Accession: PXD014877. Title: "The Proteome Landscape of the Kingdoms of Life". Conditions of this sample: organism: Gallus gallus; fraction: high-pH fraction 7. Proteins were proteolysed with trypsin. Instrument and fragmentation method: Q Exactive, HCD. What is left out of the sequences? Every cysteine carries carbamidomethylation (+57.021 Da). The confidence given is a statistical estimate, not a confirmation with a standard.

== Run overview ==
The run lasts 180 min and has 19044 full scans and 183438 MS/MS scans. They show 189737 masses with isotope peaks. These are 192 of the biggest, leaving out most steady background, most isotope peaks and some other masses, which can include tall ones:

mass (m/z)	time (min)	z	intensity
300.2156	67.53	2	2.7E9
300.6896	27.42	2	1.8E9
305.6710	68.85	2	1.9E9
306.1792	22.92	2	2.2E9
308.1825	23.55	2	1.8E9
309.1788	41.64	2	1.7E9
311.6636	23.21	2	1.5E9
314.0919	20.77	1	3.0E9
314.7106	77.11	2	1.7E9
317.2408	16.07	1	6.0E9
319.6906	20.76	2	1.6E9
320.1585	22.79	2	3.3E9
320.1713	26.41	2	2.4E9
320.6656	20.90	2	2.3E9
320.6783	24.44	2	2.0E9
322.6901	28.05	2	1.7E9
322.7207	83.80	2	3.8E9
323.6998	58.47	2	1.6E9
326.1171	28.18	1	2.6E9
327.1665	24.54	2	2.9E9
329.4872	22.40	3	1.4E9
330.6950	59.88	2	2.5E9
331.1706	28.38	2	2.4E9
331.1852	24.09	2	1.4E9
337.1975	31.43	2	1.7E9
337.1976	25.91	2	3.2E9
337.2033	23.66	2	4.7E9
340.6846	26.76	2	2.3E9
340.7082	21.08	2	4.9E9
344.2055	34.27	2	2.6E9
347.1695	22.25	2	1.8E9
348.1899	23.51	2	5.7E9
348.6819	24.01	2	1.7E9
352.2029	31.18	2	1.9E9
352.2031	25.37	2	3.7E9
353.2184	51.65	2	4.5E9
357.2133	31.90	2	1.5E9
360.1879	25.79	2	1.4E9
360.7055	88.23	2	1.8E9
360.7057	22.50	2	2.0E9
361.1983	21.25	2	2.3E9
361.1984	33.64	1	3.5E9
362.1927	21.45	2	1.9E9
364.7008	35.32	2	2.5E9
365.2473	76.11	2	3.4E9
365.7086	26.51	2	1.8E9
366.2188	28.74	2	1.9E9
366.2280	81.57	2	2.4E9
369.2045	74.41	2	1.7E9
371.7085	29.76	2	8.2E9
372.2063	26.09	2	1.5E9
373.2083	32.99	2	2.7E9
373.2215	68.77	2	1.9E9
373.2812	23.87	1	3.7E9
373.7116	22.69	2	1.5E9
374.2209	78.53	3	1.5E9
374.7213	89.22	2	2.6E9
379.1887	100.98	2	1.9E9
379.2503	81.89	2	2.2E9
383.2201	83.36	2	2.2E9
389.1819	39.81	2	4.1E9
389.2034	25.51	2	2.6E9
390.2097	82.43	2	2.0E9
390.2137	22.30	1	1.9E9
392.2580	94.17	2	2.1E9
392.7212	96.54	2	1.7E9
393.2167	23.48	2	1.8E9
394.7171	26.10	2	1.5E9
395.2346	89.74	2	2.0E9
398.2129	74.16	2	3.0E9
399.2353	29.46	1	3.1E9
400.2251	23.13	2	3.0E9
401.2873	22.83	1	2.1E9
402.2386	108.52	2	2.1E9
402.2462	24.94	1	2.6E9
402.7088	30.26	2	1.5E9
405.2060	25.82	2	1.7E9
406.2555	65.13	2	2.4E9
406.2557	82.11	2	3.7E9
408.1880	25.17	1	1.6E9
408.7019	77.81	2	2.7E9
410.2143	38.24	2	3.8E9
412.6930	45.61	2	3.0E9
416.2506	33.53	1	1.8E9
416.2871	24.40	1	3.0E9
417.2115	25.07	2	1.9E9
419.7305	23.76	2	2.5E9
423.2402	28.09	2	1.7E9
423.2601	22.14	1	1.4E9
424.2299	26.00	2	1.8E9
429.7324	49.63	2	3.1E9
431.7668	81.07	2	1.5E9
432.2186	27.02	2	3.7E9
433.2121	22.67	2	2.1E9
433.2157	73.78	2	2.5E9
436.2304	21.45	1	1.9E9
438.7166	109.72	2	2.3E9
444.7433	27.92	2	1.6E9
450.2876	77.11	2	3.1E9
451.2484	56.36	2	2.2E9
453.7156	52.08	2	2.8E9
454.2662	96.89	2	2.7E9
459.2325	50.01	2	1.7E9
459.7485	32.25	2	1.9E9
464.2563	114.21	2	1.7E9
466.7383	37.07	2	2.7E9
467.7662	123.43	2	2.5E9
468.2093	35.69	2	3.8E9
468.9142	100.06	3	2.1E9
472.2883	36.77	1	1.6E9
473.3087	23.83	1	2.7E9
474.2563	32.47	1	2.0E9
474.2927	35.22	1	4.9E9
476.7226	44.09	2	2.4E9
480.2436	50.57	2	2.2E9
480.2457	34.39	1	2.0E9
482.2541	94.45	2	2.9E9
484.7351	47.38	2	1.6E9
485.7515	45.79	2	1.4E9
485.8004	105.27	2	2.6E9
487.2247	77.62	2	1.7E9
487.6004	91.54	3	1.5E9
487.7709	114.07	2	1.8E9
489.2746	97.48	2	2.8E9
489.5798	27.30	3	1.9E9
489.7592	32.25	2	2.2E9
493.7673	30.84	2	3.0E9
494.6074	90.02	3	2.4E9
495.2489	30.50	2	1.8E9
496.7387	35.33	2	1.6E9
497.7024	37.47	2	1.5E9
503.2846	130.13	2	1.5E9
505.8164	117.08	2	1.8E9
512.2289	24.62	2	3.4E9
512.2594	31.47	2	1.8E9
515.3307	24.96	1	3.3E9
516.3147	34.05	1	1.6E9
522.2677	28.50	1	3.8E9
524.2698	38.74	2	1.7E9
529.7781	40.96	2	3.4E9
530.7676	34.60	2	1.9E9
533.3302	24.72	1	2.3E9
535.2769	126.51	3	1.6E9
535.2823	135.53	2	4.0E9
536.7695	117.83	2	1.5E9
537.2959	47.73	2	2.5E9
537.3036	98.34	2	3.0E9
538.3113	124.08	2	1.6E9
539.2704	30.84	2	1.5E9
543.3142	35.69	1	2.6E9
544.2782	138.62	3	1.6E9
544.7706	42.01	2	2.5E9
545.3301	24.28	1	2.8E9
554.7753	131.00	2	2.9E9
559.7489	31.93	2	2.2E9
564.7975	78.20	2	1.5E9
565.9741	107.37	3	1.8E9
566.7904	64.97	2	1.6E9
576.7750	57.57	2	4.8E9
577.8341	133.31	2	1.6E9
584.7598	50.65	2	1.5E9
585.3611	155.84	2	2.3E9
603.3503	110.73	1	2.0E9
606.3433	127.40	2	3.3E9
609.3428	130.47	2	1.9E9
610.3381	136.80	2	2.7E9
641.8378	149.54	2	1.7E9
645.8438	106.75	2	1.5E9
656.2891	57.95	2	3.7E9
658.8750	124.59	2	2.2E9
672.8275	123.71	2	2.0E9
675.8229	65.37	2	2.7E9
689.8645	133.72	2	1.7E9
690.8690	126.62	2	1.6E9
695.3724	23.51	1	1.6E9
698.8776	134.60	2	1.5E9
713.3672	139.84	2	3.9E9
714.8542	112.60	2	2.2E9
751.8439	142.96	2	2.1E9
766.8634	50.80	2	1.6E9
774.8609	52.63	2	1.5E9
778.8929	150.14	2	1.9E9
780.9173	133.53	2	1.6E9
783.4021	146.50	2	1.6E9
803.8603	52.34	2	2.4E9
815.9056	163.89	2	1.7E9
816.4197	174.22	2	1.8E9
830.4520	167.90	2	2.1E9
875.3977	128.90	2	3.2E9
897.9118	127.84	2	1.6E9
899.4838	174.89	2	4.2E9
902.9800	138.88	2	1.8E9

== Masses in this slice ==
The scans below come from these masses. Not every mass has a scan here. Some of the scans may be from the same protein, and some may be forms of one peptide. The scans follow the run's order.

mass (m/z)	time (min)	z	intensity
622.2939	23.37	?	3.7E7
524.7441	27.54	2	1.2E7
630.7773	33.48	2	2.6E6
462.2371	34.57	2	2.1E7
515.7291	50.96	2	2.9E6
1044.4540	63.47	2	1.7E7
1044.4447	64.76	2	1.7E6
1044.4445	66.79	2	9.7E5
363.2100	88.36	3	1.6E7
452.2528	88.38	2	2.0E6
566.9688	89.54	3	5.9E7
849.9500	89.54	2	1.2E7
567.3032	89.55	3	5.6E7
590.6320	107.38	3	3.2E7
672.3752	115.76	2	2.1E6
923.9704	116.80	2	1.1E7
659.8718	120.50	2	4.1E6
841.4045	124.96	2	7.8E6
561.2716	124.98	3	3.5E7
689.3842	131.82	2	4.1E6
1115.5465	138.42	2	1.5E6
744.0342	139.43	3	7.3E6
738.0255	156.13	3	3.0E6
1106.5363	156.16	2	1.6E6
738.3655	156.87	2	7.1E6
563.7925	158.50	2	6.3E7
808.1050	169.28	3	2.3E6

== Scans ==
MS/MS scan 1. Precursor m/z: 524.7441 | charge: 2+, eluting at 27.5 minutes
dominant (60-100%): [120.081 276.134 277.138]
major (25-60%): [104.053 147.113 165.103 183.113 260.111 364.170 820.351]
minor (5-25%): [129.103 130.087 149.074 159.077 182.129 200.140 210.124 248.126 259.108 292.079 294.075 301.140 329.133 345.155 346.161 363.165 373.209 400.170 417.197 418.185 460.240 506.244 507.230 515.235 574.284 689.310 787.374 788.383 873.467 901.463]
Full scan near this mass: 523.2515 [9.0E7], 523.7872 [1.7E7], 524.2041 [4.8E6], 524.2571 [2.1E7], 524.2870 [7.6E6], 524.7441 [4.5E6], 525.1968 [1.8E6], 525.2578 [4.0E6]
Identified fragments:
m/z 147.113: y1 +K
m/z 373.209: y3 +PE
m/z 460.240: y4 +S
m/z 574.284: y5 +N
m/z 689.310: y6 +D
m/z 345.155: y6++
m/z 820.351: y7 +M
m/z 129.103: y1-H2O
m/z 130.087: y1-NH3
m/z 210.124: b2-H2O
m/z 200.140: a2
m/z 515.235: parent-H2O++
m/z 104.053: imm. M
Possible sequences:
1. QVMDNSPEK picked at isotope +1 (confidence 99%)
Source protein: BCAR3 adaptor protein, NSP family member (BCAR3, A0A8V0ZIR2)

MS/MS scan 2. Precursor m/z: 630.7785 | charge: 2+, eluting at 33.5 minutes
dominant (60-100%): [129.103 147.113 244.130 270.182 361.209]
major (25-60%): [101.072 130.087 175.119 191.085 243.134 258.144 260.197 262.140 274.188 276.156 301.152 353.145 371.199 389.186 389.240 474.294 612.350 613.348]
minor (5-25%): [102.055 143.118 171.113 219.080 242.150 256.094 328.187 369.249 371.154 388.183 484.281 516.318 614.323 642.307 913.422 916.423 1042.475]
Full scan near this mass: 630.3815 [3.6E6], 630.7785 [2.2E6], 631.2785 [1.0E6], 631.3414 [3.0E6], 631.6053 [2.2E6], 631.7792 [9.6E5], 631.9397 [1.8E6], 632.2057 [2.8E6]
Identified fragments:
m/z 147.113: y1 +K
m/z 276.156: y2 +Q[+0.9840]
m/z 916.423: y7
m/z 129.103: y1-H2O
m/z 130.087: y1-NH3
m/z 258.144: y2-H2O
m/z 256.094: b3-H2O
m/z 102.055: imm. E
Possible sequences:
1. DSAATEHLCQ[+0.9840]K (confidence 65%)
2. KDCDFYAVDK (confidence 5%)
The fragments do not clearly separate these candidates.
Source protein: BCAR3 adaptor protein, NSP family member (BCAR3, A0A8V0ZIR2), if the peptide is right

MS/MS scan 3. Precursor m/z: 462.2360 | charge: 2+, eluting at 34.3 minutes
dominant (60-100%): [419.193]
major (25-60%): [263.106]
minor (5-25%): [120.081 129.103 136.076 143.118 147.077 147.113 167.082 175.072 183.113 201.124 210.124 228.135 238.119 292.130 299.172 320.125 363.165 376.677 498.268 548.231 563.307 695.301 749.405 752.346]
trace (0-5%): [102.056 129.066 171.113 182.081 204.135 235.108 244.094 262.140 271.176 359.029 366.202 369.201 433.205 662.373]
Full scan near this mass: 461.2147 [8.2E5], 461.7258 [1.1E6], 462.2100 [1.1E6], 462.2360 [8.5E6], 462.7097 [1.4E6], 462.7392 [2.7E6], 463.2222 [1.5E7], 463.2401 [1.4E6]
Identified fragments:
m/z 147.113: y1 +K
m/z 262.140: y2 +D
m/z 563.307: y5 +TSI
m/z 662.373: y6 +V
m/z 749.405: y7 +S
m/z 175.072: b2 +SS
m/z 129.103: y1-H2O
m/z 366.202: y7-H2O++
m/z 244.094: b3-H2O
m/z 147.077: a2
Possible sequences:
1. SSSVTSIDK (confidence 85%)
Source protein: Syntaxin-binding protein 5 (STXBP5, A0A8V0XRC8)

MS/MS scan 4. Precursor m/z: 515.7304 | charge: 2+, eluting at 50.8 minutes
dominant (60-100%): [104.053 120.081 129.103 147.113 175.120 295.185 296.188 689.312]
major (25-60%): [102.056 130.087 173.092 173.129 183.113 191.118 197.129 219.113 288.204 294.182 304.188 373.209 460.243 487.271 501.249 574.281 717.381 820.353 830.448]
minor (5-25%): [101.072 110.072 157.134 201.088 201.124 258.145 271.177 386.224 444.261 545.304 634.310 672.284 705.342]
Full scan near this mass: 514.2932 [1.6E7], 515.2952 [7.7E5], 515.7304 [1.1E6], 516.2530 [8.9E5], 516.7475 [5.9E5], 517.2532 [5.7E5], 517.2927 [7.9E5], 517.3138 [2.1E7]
Identified fragments:
m/z 147.113: y1 +K
m/z 373.209: y3 +PE
m/z 460.243: y4 +S
m/z 574.281: y5 +N
m/z 689.312: y6 +D
m/z 820.353: y7 +M
m/z 129.103: y1-H2O
m/z 130.087: y1-NH3
m/z 258.145: y2-H2O
m/z 672.284: y6-NH3
m/z 183.113: a2
m/z 101.072: imm. Q
m/z 102.056: imm. E
m/z 104.053: imm. M
Possible sequences:
1. [-17.0265]-QVMDNSPEK (confidence 99%)
Source protein: BCAR3 adaptor protein, NSP family member (BCAR3, A0A8V0ZIR2)

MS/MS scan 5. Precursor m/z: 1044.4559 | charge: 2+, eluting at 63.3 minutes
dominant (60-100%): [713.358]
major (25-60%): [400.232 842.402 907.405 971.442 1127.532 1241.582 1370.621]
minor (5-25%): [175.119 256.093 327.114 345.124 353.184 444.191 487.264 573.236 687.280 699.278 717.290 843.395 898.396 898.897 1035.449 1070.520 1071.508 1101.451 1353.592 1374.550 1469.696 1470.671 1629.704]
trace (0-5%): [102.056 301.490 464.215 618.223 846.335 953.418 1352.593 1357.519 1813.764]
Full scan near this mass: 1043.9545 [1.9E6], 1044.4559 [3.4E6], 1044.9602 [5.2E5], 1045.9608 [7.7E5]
Identified fragments:
m/z 175.119: y1 +R
m/z 400.232: y3 +PQ
m/z 487.264: y4 +S
m/z 713.358: y6 +PE
m/z 842.402: y7 +E
m/z 971.442: y8 +E
m/z 1070.520: y9 +V
m/z 1127.532: y10 +G
m/z 1241.582: y11 +N
m/z 1370.621: y12 +E
m/z 1469.696: y13 +V
m/z 1629.704: y14 +C
m/z 907.405: y16++ +PS
m/z 618.223: b6
m/z 717.290: b7 +V
m/z 846.335: b8 +E
m/z 1374.550: b13
m/z 1352.593: y12-H2O
m/z 1353.592: y12-NH3
m/z 898.396: y16-H2O++
m/z 898.897: y16-NH3++
m/z 256.093: b3-H2O
m/z 699.278: b7-H2O
m/z 1357.519: b13-NH3
m/z 1035.449: parent-NH3++
m/z 327.114: PSC-H2O internal
m/z 345.124: PSC internal
m/z 444.191: PSCV internal
m/z 573.236: PSCVE internal
m/z 687.280: PSCVEN internal
m/z 102.056: imm. E
Possible sequences:
1. GSEPSCVENGVEEPESPQR picked at isotope +1 (confidence 99%)
Source protein: Microtubule associated protein 1S (MAP1S, A0A8V1AF10)

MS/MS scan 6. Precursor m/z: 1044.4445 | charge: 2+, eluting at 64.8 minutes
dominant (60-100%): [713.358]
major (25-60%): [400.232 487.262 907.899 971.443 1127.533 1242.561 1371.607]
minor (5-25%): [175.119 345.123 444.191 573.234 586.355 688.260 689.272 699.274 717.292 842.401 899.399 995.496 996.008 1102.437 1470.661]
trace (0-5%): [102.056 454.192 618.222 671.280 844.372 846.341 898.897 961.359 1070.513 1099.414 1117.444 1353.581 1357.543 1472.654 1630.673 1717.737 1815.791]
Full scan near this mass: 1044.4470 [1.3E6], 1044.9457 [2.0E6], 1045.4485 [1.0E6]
Identified fragments:
m/z 175.119: y1 +R
m/z 400.232: y3 +PQ
m/z 487.262: y4 +S
m/z 713.358: y6 +PE
m/z 842.401: y7 +E
m/z 971.443: y8 +E
m/z 1070.513: y9 +V
m/z 1127.533: y10 +G
m/z 1242.561: y11 +N[+0.9840]
m/z 1371.607: y12 +E
m/z 1470.661: y13 +V
m/z 1717.737: y15 +SC
m/z 907.899: y16++ +P
m/z 618.222: b6
m/z 717.292: b7 +V
m/z 846.341: b8 +E
m/z 961.359: b9 +N[+0.9840]
m/z 1117.444: b11 +GV
m/z 1353.581: y12-H2O
m/z 898.897: y16-H2O++
m/z 699.274: b7-H2O
m/z 345.123: PSC internal
m/z 444.191: PSCV internal
m/z 573.234: PSCVE internal
m/z 688.260: PSCVEN[+0.9840] internal
m/z 102.056: imm. E
Possible sequences:
1. GSEPSCVEN[+0.9840]GVEEPESPQR (confidence 99%)
Source protein: Microtubule associated protein 1S (MAP1S, A0A8V1AF10)

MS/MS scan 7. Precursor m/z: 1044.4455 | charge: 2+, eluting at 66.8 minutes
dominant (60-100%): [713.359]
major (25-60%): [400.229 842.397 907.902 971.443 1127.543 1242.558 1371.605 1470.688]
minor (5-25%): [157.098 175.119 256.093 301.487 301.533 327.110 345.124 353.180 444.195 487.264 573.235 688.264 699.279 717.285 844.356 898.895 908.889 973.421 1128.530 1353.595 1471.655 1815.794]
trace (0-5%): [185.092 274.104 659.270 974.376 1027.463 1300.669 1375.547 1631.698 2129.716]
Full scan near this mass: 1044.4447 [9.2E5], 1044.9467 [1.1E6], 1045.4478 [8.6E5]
The same precursor as scan 6, but 2 min later. Shared peaks include that scan's y6, y7, y8, y10, y11, y12, y13 and y16++.
Identified fragments:
m/z 175.119: y1 +R
m/z 400.229: y3 +PQ
m/z 487.264: y4 +S
m/z 713.359: y6 +PE
m/z 842.397: y7 +E
m/z 971.443: y8 +E
m/z 1127.543: y10 +GV
m/z 1242.558: y11 +N[+0.9840]
m/z 1371.605: y12 +E
m/z 1470.688: y13 +V
m/z 907.902: y16++ +PSC
m/z 274.104: b3 +GSE
m/z 717.285: b7
m/z 1375.547: b13
m/z 1353.595: y12-H2O
m/z 898.895: y16-H2O++
m/z 256.093: b3-H2O
m/z 699.279: b7-H2O
m/z 157.098: GV internal
m/z 185.092: PS internal
m/z 327.110: PSC-H2O internal
m/z 345.124: PSC internal
m/z 444.195: PSCV internal
m/z 573.235: PSCVE internal
m/z 688.264: PSCVEN[+0.9840] internal
Possible sequences:
1. GSEPSCVEN[+0.9840]GVEEPESPQR (confidence 98%)
Source protein: Microtubule associated protein 1S (MAP1S, A0A8V1AF10)

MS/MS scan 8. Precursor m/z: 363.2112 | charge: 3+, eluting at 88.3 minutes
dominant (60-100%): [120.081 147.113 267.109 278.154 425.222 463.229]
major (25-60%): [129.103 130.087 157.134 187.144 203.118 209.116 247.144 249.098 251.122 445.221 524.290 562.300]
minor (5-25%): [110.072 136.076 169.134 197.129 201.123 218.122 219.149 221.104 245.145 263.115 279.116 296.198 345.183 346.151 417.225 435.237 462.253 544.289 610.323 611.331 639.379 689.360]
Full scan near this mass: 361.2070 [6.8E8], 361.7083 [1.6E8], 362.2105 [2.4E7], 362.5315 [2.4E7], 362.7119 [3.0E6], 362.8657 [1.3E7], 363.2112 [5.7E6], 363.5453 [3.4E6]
Identified fragments:
m/z 147.113: y1 +K
m/z 278.154: y2 +M
m/z 562.300: y5 +NGL
m/z 129.103: y1-H2O
m/z 130.087: y1-NH3
m/z 157.134: a2
Possible sequences:
1. IAEVLNGLMK (confidence 40%)
2. ALTLHYLEK (confidence 25%)
The fragments do not clearly separate these candidates.

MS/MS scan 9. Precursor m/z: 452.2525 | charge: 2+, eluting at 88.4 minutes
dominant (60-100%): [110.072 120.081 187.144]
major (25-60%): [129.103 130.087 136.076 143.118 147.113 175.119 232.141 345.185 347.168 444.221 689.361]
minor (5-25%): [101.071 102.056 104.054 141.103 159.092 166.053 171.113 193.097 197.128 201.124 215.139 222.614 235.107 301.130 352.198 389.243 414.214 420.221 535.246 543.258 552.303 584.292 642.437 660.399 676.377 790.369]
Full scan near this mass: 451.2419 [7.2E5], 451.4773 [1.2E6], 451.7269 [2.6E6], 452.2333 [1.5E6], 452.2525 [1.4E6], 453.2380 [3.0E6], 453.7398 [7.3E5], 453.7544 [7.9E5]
Identified fragments:
m/z 147.113: y1 +K
m/z 389.243: y3 +LE
m/z 552.303: y4 +Y
m/z 689.361: y5 +H
m/z 345.185: y5++
m/z 215.139: b2 +TL
m/z 352.198: b3 +H
m/z 129.103: y1-H2O
m/z 130.087: y1-NH3
m/z 197.128: b2-H2O
m/z 187.144: a2
m/z 301.130: HY internal
m/z 414.214: LHY internal
m/z 543.258: HYLE internal
m/z 102.056: imm. E
m/z 110.072: imm. H
m/z 136.076: imm. Y
Possible sequences:
1. TLHYLEK (confidence 90%)
Source protein: Microtubule associated protein 1S (MAP1S, A0A8V1AF10)

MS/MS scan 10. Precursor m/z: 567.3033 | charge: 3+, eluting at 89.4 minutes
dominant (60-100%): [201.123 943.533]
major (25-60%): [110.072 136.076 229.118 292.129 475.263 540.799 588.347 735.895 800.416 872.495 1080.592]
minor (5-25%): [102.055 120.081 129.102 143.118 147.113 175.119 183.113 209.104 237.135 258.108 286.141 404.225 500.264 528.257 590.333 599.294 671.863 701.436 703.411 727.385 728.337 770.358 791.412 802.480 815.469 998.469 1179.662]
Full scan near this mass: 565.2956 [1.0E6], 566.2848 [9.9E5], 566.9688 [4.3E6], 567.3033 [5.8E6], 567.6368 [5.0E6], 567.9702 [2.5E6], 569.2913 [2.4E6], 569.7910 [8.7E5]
Identified fragments:
m/z 175.119: y1 +R
m/z 404.225: y3 +TQ
m/z 475.263: y4 +A
m/z 588.347: y5 +L
m/z 701.436: y6 +I
m/z 815.469: y7 +N
m/z 872.495: y8 +G
m/z 943.533: y9 +A
m/z 1080.592: y10 +H
m/z 540.799: y10++
m/z 1179.662: y11 +V
m/z 590.333: y11++
m/z 671.863: y12++ +Y
m/z 735.895: y14++ +GA
m/z 800.416: y15++ +E
m/z 229.118: b2 +VE
m/z 286.141: b3 +G
m/z 998.469: b10
m/z 727.385: y14-NH3++
m/z 791.412: y15-H2O++
m/z 201.123: a2
m/z 209.104: HA internal
m/z 237.135: VH internal
m/z 258.108: EGA internal
m/z 292.129: GAY internal
m/z 102.055: imm. E
m/z 110.072: imm. H
m/z 136.076: imm. Y
Possible sequences:
1. VEGAYVHAGNILATQR picked at isotope +1 (confidence 99%)
Source protein: Mitochondrial ribosomal protein L27 (MRPL27, A0A8V1AEE6)

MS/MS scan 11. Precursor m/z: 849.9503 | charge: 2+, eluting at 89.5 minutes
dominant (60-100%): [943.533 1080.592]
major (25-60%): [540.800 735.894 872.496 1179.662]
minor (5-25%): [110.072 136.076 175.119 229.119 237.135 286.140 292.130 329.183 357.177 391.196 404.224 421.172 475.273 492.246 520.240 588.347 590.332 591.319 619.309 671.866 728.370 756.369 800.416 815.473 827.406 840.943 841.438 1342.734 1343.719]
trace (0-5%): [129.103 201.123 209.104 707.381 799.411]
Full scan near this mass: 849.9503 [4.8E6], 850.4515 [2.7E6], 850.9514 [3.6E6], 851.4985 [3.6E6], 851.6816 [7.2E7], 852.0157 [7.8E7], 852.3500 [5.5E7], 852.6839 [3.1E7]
Identified fragments:
m/z 175.119: y1 +R
m/z 404.224: y3 +TQ
m/z 588.347: y5 +LA
m/z 815.473: y7 +NI
m/z 872.496: y8 +G
m/z 943.533: y9 +A
m/z 1080.592: y10 +H
m/z 540.800: y10++
m/z 1179.662: y11 +V
m/z 590.332: y11++
m/z 1342.734: y12 +Y
m/z 671.866: y12++
m/z 707.381: y13++ +A
m/z 735.894: y14++ +G
m/z 800.416: y15++ +E
m/z 229.119: b2 +VE
m/z 286.140: b3 +G
m/z 357.177: b4 +A
m/z 520.240: b5 +Y
m/z 619.309: b6 +V
m/z 756.369: b7 +H
m/z 827.406: b8 +A
m/z 201.123: a2
m/z 329.183: a4
m/z 492.246: a5
m/z 728.370: a7
m/z 799.411: a8
m/z 840.943: parent-H2O++
m/z 841.438: parent-NH3++
m/z 209.104: HA internal
m/z 237.135: VH internal
m/z 292.130: GAY internal
m/z 391.196: GAYV internal
m/z 421.172: EGAY internal
m/z 110.072: imm. H
m/z 136.076: imm. Y
Possible sequences:
1. VEGAYVHAGNILATQR (confidence 99%)
Source protein: Mitochondrial ribosomal protein L27 (MRPL27, A0A8V1AEE6)

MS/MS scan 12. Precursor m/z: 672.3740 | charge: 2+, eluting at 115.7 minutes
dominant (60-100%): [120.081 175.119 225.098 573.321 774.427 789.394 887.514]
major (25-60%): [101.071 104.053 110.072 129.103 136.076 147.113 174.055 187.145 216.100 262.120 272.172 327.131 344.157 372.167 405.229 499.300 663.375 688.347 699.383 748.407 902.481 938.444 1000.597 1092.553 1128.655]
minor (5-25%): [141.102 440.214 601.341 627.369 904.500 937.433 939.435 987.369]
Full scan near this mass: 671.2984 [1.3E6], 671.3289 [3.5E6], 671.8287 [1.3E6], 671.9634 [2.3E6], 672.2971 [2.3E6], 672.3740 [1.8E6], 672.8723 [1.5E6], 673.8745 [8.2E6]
Identified fragments:
m/z 175.119: y1 +R
m/z 499.300: y4 +PIN
m/z 774.427: y6 +FQ
m/z 887.514: y7 +I
m/z 1000.597: y8 +I
m/z 1128.655: y10 +GA
m/z 216.100: b2 +QS
m/z 344.157: b4 +GA
m/z 327.131: b4-NH3
m/z 440.214: b5-NH3
m/z 699.383: b7-H2O
m/z 101.071: a1
m/z 663.375: parent-H2O++
m/z 120.081: imm. F
Possible sequences:
1. QSGAIIFQPINR (confidence 99%)
Source protein: BCAR3 adaptor protein, NSP family member (BCAR3, A0A8V0ZIR2)

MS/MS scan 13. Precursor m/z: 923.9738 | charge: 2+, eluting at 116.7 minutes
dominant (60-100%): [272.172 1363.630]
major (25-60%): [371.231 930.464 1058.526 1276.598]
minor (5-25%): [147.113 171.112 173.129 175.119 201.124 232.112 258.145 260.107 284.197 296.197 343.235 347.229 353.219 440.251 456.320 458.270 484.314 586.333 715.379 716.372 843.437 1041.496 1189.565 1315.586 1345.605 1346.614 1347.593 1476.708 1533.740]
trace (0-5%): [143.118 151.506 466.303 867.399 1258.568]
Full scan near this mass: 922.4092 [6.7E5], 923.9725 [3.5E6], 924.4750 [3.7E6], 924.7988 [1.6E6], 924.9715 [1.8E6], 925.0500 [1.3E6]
Identified fragments:
m/z 175.119: y1 +R
m/z 272.172: y2 +P
m/z 458.270: y4 +SV
m/z 586.333: y5 +Q
m/z 715.379: y6 +E
m/z 843.437: y7 +Q
m/z 930.464: y8 +S
m/z 1058.526: y9 +Q
m/z 1189.565: y10 +M
m/z 1276.598: y11 +S
m/z 1363.630: y12 +S
m/z 1533.740: y14 +GI
m/z 201.124: b2 +LS
m/z 371.231: b4 +LG
m/z 484.314: b5 +I
m/z 1476.708: b14
m/z 1041.496: y9-NH3
m/z 1345.605: y12-H2O
m/z 1346.614: y12-NH3
m/z 296.197: b3-H2O
m/z 353.219: b4-H2O
m/z 466.303: b5-H2O
m/z 173.129: a2
m/z 343.235: a4
m/z 456.320: a5
m/z 143.118: LG-CO internal
m/z 171.112: LG internal
m/z 232.112: MQ-CO internal
m/z 258.145: SLG internal
m/z 260.107: MQ internal
m/z 284.197: LGI internal
Possible sequences:
1. LSLGISSMQSQEQSVPR (confidence 99%)
Source protein: BCAR3 adaptor protein, NSP family member (BCAR3, A0A8V0ZIR2)

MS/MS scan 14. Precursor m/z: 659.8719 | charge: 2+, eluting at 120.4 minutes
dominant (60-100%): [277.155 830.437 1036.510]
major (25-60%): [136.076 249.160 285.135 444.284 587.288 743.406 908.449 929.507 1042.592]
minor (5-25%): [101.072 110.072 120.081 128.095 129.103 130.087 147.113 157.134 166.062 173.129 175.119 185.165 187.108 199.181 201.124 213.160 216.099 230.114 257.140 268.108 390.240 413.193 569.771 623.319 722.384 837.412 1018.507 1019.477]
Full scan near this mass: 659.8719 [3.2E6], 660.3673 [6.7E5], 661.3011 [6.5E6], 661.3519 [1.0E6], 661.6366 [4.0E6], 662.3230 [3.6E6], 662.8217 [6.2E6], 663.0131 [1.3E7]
Identified fragments:
m/z 175.119: y1 +R
m/z 743.406: y6
m/z 830.437: y7 +S
m/z 929.507: y8 +V
m/z 1042.592: y9 +L
m/z 277.155: b2 +LY
m/z 390.240: b3 +L
m/z 249.160: a2
m/z 185.165: LV-CO internal
m/z 187.108: VS internal
m/z 213.160: LV internal
m/z 101.072: imm. Q
m/z 136.076: imm. Y
Possible sequences:
1. LYLVSPTEIQR (confidence 99%)
Source protein: Syntaxin-binding protein 5 (STXBP5, A0A8V0XRC8) (or a close relative)

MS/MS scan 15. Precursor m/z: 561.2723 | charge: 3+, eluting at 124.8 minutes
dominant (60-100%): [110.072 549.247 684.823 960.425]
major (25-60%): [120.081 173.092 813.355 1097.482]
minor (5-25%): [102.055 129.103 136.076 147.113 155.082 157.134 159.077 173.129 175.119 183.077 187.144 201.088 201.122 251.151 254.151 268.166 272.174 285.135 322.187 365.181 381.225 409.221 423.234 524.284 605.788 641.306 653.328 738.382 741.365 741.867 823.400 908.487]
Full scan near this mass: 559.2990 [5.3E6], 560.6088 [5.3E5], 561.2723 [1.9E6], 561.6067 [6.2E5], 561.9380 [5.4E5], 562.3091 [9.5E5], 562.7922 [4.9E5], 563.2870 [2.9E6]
Identified fragments:
m/z 175.119: y1 +R
m/z 423.234: y3 +FT
m/z 524.284: y4 +T
m/z 653.328: y5 +E
m/z 813.355: y6 +C
m/z 960.425: y7 +F
m/z 1097.482: y8 +H
m/z 549.247: y8++
m/z 605.788: y9++ +L
m/z 641.306: y10++ +A
m/z 684.823: y11++ +S
m/z 741.365: y12++ +I
m/z 201.088: b2 +EA
m/z 183.077: b2-H2O
m/z 102.055: a1
m/z 173.092: a2
m/z 159.077: SA internal
m/z 173.129: IS-CO internal
m/z 201.122: IS internal
m/z 251.151: LH internal
m/z 285.135: HF internal
m/z 322.187: ALH internal
m/z 409.221: SALH internal
m/z 110.072: imm. H
m/z 120.081: imm. F
m/z 741.867: y12++ 13C
Possible sequences:
1. EAISALHFCETFTR (confidence 99%)
Source protein: Syntaxin-binding protein 5 (STXBP5, A0A8V0XRC8)

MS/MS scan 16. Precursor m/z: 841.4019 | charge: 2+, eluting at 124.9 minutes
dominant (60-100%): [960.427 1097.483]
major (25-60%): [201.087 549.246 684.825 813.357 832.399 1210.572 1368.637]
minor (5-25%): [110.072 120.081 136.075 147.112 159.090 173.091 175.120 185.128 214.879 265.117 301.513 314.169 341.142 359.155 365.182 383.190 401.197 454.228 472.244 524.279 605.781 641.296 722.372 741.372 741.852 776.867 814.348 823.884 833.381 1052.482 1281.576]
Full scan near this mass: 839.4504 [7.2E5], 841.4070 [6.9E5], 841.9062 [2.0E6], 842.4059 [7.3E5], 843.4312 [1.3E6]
The same neutral mass as scan 15, in a different charge state and at about the same time. Shared peaks include scan 15's y6, y7, y8, y8++, y9++, y10++, y11++ and y12++.
Identified fragments:
m/z 175.120: y1 +R
m/z 524.279: y4 +TFT
m/z 813.357: y6 +CE
m/z 960.427: y7 +F
m/z 1097.483: y8 +H
m/z 549.246: y8++
m/z 1210.572: y9 +L
m/z 605.781: y9++
m/z 641.296: y10++ +A
m/z 1368.637: y11 +S
m/z 684.825: y11++
m/z 741.372: y12++ +I
m/z 776.867: y13++ +A
m/z 201.087: b2 +EA
m/z 314.169: b3 +I
m/z 401.197: b4 +S
m/z 472.244: b5 +A
m/z 722.372: b7 +LH
m/z 383.190: b4-H2O
m/z 454.228: b5-H2O
m/z 173.091: a2
m/z 832.399: parent-H2O++
m/z 185.128: AI internal
m/z 110.072: imm. H
m/z 120.081: imm. F
Possible sequences:
1. EAISALHFCETFTR (confidence 99%)
Source protein: Syntaxin-binding protein 5 (STXBP5, A0A8V0XRC8)

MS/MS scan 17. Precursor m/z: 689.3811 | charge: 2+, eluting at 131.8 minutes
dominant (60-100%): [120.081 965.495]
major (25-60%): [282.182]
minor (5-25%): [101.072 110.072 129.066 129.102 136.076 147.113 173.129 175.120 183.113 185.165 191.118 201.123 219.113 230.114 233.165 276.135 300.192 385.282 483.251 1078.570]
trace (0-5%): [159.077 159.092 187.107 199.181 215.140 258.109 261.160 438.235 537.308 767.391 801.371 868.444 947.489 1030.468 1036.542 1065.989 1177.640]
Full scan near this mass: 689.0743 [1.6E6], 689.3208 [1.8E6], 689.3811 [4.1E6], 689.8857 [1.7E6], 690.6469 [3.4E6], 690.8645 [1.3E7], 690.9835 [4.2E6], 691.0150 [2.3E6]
Identified fragments:
m/z 147.113: y1 +K
m/z 438.235: y4 +GSF
m/z 537.308: y5 +V
m/z 767.391: y7 +TE
m/z 868.444: y8 +T
m/z 965.495: y9 +P
m/z 483.251: y9++
m/z 1078.570: y10 +I
m/z 1177.640: y11 +V
m/z 201.123: b2 +IS
m/z 300.192: b3 +V
m/z 129.102: y1-H2O
m/z 947.489: y9-H2O
m/z 183.113: b2-H2O
m/z 282.182: b3-H2O
m/z 173.129: a2
m/z 187.107: SV internal
m/z 120.081: imm. F
Possible sequences:
1. ISVIPTTEVGSFK (confidence 90%)
Source protein: Mitochondrial ribosomal protein L27 (MRPL27, A0A8V1AEE6)

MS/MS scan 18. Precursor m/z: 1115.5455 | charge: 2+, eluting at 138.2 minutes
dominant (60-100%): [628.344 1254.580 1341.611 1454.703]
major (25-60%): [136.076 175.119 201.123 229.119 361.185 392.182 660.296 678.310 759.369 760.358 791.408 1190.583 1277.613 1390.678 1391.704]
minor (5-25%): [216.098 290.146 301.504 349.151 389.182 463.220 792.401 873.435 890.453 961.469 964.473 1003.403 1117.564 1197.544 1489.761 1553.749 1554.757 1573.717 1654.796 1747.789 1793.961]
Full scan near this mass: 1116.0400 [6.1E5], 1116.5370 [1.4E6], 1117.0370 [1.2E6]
Identified fragments:
m/z 175.119: y1 +R
m/z 290.146: y2 +D
m/z 361.185: y3 +A
m/z 628.344: y6 +PGI
m/z 791.408: y7 +Y
m/z 1197.544: y11
m/z 1254.580: y12 +G
m/z 1341.611: y13 +S
m/z 1454.703: y14 +L
m/z 1553.749: y15 +V
m/z 229.119: b2 +DL
m/z 1190.583: y12-CH4SO
m/z 1277.613: y13-CH4SO
m/z 1489.761: y15-CH4SO
m/z 201.123: a2
m/z 216.098: GGT internal
m/z 136.076: imm. Y
m/z 1554.757: y15 13C
Possible sequences:
1. DLFANNVLSGGTTM[+15.9949]YPGIADR picked at isotope +2 (confidence 85%)
Source protein: Actin, cytoplasmic 2 (A0A480UPH3, Sus scrofa)

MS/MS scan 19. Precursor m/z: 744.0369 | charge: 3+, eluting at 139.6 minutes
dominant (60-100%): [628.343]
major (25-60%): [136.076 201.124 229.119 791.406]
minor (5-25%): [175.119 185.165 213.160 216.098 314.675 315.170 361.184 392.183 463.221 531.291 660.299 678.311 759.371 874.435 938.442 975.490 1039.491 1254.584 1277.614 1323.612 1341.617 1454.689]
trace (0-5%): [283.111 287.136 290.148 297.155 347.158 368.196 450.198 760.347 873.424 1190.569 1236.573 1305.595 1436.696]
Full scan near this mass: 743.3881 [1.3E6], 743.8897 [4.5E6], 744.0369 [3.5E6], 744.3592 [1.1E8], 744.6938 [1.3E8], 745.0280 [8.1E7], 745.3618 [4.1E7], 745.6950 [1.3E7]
Identified fragments:
m/z 175.119: y1 +R
m/z 290.148: y2 +D
m/z 361.184: y3 +A
m/z 531.291: y5 +GI
m/z 628.343: y6 +P
m/z 314.675: y6++
m/z 791.406: y7 +Y
m/z 938.442: y8 +M[+15.9949]
m/z 1039.491: y9 +T
m/z 1254.584: y12 +GGT
m/z 1341.617: y13 +S
m/z 1454.689: y14 +L
m/z 229.119: b2 +DL
m/z 1190.569: b12
m/z 975.490: y9-CH4SO
m/z 1236.573: y12-H2O
m/z 1277.614: y13-CH4SO
m/z 1323.612: y13-H2O
m/z 1436.696: y14-H2O
m/z 201.124: a2
m/z 185.165: VL-CO internal
m/z 213.160: VL internal
m/z 216.098: GGT internal
m/z 136.076: imm. Y
Possible sequences:
1. DLFAN[+0.9840]NVLSGGTTM[+15.9949]YPGIADR picked at isotope +1 (confidence 35%)
2. DLFANN[+0.9840]VLSGGTTM[+15.9949]YPGIADR picked at isotope +1 (confidence 30%)
3. DLFANNVLSGGTTM[+15.9949]YPGIADR picked at isotope +2 (confidence 20%)
Either deamidation, or the instrument picked a heavier isotope.
Source protein: Actin, cytoplasmic 2 (A0A480UPH3, Sus scrofa)

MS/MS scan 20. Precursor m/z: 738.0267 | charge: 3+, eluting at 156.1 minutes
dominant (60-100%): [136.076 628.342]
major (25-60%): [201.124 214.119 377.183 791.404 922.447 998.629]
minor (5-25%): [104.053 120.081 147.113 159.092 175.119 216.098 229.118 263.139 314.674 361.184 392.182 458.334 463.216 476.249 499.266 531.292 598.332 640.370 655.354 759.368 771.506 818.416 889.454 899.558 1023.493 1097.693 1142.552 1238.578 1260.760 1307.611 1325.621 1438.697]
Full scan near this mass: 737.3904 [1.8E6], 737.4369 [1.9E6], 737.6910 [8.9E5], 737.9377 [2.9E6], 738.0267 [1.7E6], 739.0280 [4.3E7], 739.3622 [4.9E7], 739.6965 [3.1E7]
Identified fragments:
m/z 175.119: y1 +R
m/z 361.184: y3 +AD
m/z 531.292: y5 +GI
m/z 628.342: y6 +P
m/z 314.674: y6++
m/z 791.404: y7 +Y
m/z 922.447: y8 +M
m/z 1023.493: y9 +T
m/z 1238.578: y12 +GGT
m/z 1325.621: y13 +S
m/z 1438.697: y14 +L
m/z 229.118: b2 +DL
m/z 1307.611: y13-H2O
m/z 201.124: a2
m/z 216.098: GGT internal
m/z 104.053: imm. M
m/z 120.081: imm. F
m/z 136.076: imm. Y
Possible sequences:
1. DLFANNVLSGGTTMYPGIADR (confidence 99%)
Source protein: Actin, cytoplasmic 2 (A0A480UPH3, Sus scrofa)
Further peaks fit a co-eluting peptide: VNYVVQEAIVVIK (2+, m/z 737.44): y1 147.113, b2 214.119, b3 377.183, y4 458.334, b4 476.249, y8 899.558, y9 998.629, y10 1097.693, y11 1260.760

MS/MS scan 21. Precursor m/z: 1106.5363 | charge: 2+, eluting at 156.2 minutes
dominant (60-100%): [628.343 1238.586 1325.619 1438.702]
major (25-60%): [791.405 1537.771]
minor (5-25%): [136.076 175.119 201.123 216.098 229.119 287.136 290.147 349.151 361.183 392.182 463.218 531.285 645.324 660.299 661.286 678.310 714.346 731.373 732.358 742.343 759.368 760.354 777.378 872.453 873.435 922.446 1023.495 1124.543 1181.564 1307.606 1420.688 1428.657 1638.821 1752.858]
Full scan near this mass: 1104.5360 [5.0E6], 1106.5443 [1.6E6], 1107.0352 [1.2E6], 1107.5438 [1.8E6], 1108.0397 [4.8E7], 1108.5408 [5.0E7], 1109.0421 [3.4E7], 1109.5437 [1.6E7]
Same neutral mass as scan 20, at another charge and at about the same time. The peaks in common include that scan's y5, y6, y7, y8, y9, y12, y13 and y14.
Identified fragments:
m/z 175.119: y1 +R
m/z 290.147: y2 +D
m/z 361.183: y3 +A
m/z 531.285: y5 +GI
m/z 628.343: y6 +P
m/z 791.405: y7 +Y
m/z 922.446: y8 +M
m/z 1023.495: y9 +T
m/z 1124.543: y10 +T
m/z 1181.564: y11 +G
m/z 1238.586: y12 +G
m/z 1325.619: y13 +S
m/z 1438.702: y14 +L
m/z 1537.771: y15 +V
m/z 229.119: b2 +DL
m/z 1307.606: y13-H2O
m/z 1420.688: y14-H2O
m/z 201.123: a2
m/z 216.098: GGT internal
m/z 136.076: imm. Y
Possible sequences:
1. DLFANNVLSGGTTMYPGIADR (confidence 99%)
Source protein: Actin, cytoplasmic 2 (A0A480UPH3, Sus scrofa)

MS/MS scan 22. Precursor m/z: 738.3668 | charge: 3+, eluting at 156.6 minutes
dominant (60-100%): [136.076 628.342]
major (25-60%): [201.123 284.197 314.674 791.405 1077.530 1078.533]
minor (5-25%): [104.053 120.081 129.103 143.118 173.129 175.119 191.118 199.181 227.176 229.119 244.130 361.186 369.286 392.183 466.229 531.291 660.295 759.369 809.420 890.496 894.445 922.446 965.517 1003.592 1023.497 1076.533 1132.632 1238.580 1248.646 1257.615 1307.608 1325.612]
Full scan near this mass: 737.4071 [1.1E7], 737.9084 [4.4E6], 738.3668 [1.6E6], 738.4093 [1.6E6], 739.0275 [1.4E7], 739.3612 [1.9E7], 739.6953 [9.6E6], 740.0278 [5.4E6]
Identified fragments:
m/z 175.119: y1 +R
m/z 361.186: y3 +AD
m/z 531.291: y5 +GI
m/z 628.342: y6 +P
m/z 314.674: y6++
m/z 922.446: y8 +M[+15.9949]F
m/z 1023.497: y9 +T
m/z 1238.580: y12 +GGT
m/z 1325.612: y13 +S
m/z 229.119: b2 +DL
m/z 392.183: b3 +Y
m/z 1307.608: y13-H2O
m/z 201.123: a2
m/z 104.053: imm. M
m/z 120.081: imm. F
m/z 136.076: imm. Y
Possible sequences:
1. DLYGNIVLSGGTTM[+15.9949]FPGIADR (confidence 45%)
2. DLYGNIVLSGGTTM[+15.9949]FPGIGER (confidence 35%)
3. DLFANNVLSGGTTMYPGIADR picked at isotope +1 (confidence 10%)
The fragments do not clearly separate these candidates.

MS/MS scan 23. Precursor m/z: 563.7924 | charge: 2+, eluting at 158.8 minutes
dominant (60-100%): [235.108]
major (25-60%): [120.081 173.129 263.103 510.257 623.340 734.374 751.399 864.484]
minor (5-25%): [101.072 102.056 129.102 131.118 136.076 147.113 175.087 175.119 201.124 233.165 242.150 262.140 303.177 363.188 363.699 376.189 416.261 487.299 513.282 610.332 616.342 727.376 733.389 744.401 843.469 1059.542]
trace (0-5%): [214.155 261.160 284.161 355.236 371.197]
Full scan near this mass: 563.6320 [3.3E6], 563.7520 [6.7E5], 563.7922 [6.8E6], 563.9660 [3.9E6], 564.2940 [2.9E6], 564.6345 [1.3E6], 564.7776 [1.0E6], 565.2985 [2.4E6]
Identified fragments:
m/z 147.113: y1 +K
m/z 262.140: y2 +D
m/z 363.188: y3 +T
m/z 510.257: y4 +F
m/z 623.340: y5 +I
m/z 751.399: y6 +Q
m/z 864.484: y7 +I
m/z 263.103: b2 +DF
m/z 376.189: b3 +I
m/z 129.102: y1-H2O
m/z 733.389: y6-H2O
m/z 734.374: y6-NH3
m/z 235.108: a2
m/z 214.155: IQ-CO internal
m/z 233.165: FI-CO internal
m/z 242.150: IQ internal
m/z 261.160: FI internal
m/z 355.236: IQI internal
m/z 101.072: imm. Q
m/z 120.081: imm. F
Possible sequences:
1. DFIQIFTDK (confidence 99%)
Source protein: Microtubule associated protein 1S (MAP1S, A0A8V1AF10)

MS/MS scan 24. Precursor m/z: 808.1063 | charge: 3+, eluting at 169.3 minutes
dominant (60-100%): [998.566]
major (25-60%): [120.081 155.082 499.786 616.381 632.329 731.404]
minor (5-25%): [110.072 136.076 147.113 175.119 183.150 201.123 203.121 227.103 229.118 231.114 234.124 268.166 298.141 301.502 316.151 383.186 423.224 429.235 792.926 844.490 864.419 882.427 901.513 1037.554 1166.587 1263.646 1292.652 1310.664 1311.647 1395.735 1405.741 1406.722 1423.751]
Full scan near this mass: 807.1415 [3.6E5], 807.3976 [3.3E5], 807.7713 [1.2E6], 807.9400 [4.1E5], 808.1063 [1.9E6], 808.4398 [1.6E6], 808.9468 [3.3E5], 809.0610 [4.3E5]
Identified fragments:
m/z 175.119: y1 +R
m/z 616.381: y5
m/z 731.404: y6 +N[+0.9840]
m/z 844.490: y7 +I
m/z 901.513: y8 +G
m/z 998.566: y9 +P
m/z 499.786: y9++
m/z 229.118: b2 +ID
m/z 316.151: b3 +S
m/z 429.235: b4 +I
m/z 1310.664: b13
m/z 1423.751: b14 +L
m/z 298.141: b3-H2O
m/z 1292.652: b13-H2O
m/z 1405.741: b14-H2O
m/z 201.123: a2
m/z 155.082: PG internal
m/z 268.166: LPG internal
m/z 110.072: imm. H
Possible sequences:
1. IDSILVTHAGTDSLPGIN[+0.9840]SLLQR picked at isotope +1 (confidence 90%)
Source protein: Microtubule associated protein 1S (MAP1S, A0A8V1AF10)

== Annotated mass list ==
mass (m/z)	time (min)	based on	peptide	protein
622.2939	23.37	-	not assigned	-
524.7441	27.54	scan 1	QVMDNSPEK picked at isotope +1	BCAR3
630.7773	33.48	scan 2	DSAATEHLCQ[+0.9840]K (uncertain)	BCAR3, if the peptide is right
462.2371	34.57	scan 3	SSSVTSIDK	STXBP5
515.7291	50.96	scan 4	[-17.0265]-QVMDNSPEK	BCAR3
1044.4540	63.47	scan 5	GSEPSCVENGVEEPESPQR picked at isotope +1	MAP1S
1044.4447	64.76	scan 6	GSEPSCVEN[+0.9840]GVEEPESPQR	MAP1S
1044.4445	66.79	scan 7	GSEPSCVEN[+0.9840]GVEEPESPQR	MAP1S
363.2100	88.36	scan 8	IAEVLNGLMK (only a guess)	-
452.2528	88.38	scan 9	TLHYLEK	MAP1S
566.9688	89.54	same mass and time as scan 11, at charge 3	VEGAYVHAGNILATQR	MRPL27
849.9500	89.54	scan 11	VEGAYVHAGNILATQR	MRPL27
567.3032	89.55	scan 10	VEGAYVHAGNILATQR picked at isotope +1	MRPL27
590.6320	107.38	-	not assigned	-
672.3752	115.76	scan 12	QSGAIIFQPINR	BCAR3
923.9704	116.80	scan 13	LSLGISSMQSQEQSVPR	BCAR3
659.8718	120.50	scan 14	LYLVSPTEIQR	STXBP5 (or a close relative)
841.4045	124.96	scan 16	EAISALHFCETFTR	STXBP5
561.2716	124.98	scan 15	EAISALHFCETFTR	STXBP5
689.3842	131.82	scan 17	ISVIPTTEVGSFK	MRPL27
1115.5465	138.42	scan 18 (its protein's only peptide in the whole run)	DLFANNVLSGGTTM[+15.9949]YPGIADR picked at isotope +2	Actin, cytoplasmic 2 (A0A480UPH3) (rests on one peptide)
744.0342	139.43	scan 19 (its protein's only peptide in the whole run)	DLFAN[+0.9840]NVLSGGTTM[+15.9949]YPGIADR picked at isotope +1 (uncertain)	Actin, cytoplasmic 2 (A0A480UPH3) (rests on one peptide)
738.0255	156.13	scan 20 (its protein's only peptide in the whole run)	DLFANNVLSGGTTMYPGIADR	Actin, cytoplasmic 2 (A0A480UPH3) (rests on one peptide)
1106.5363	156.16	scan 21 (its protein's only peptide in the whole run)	DLFANNVLSGGTTMYPGIADR	Actin, cytoplasmic 2 (A0A480UPH3) (rests on one peptide)
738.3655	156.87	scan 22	DLYGNIVLSGGTTM[+15.9949]FPGIADR (only a guess)	-
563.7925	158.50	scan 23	DFIQIFTDK	MAP1S
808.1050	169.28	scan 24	IDSILVTHAGTDSLPGIN[+0.9840]SLLQR picked at isotope +1	MAP1S

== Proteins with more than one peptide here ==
- Scans 1, 4, 12 and 13: 3 peptides of BCAR3 adaptor protein, NSP family member (BCAR3, A0A8V0ZIR2). These scans cover residues 156-164, 275-286 and 320-336 of its 852 residues. Scan 2 may belong here too.
- Scans 3, 14, 15 and 16: 3 peptides of Syntaxin-binding protein 5 (STXBP5, A0A8V0XRC8). These scans cover residues 781-789, 793-806 and 1006-1016 of its 1152 residues. 1 of the peptides could also come from a close relative.
- Scans 5, 6, 7, 9, 23 and 24: 4 peptides of Microtubule associated protein 1S (MAP1S, A0A8V1AF10). These scans cover residues 144-152, 287-309, 368-374 and 751-769 of its 1316 residues.
- Scans 10, 11 and 17: 2 peptides of Mitochondrial ribosomal protein L27 (MRPL27, A0A8V1AEE6). These scans cover residues 56-71 and 179-191 of its 196 residues.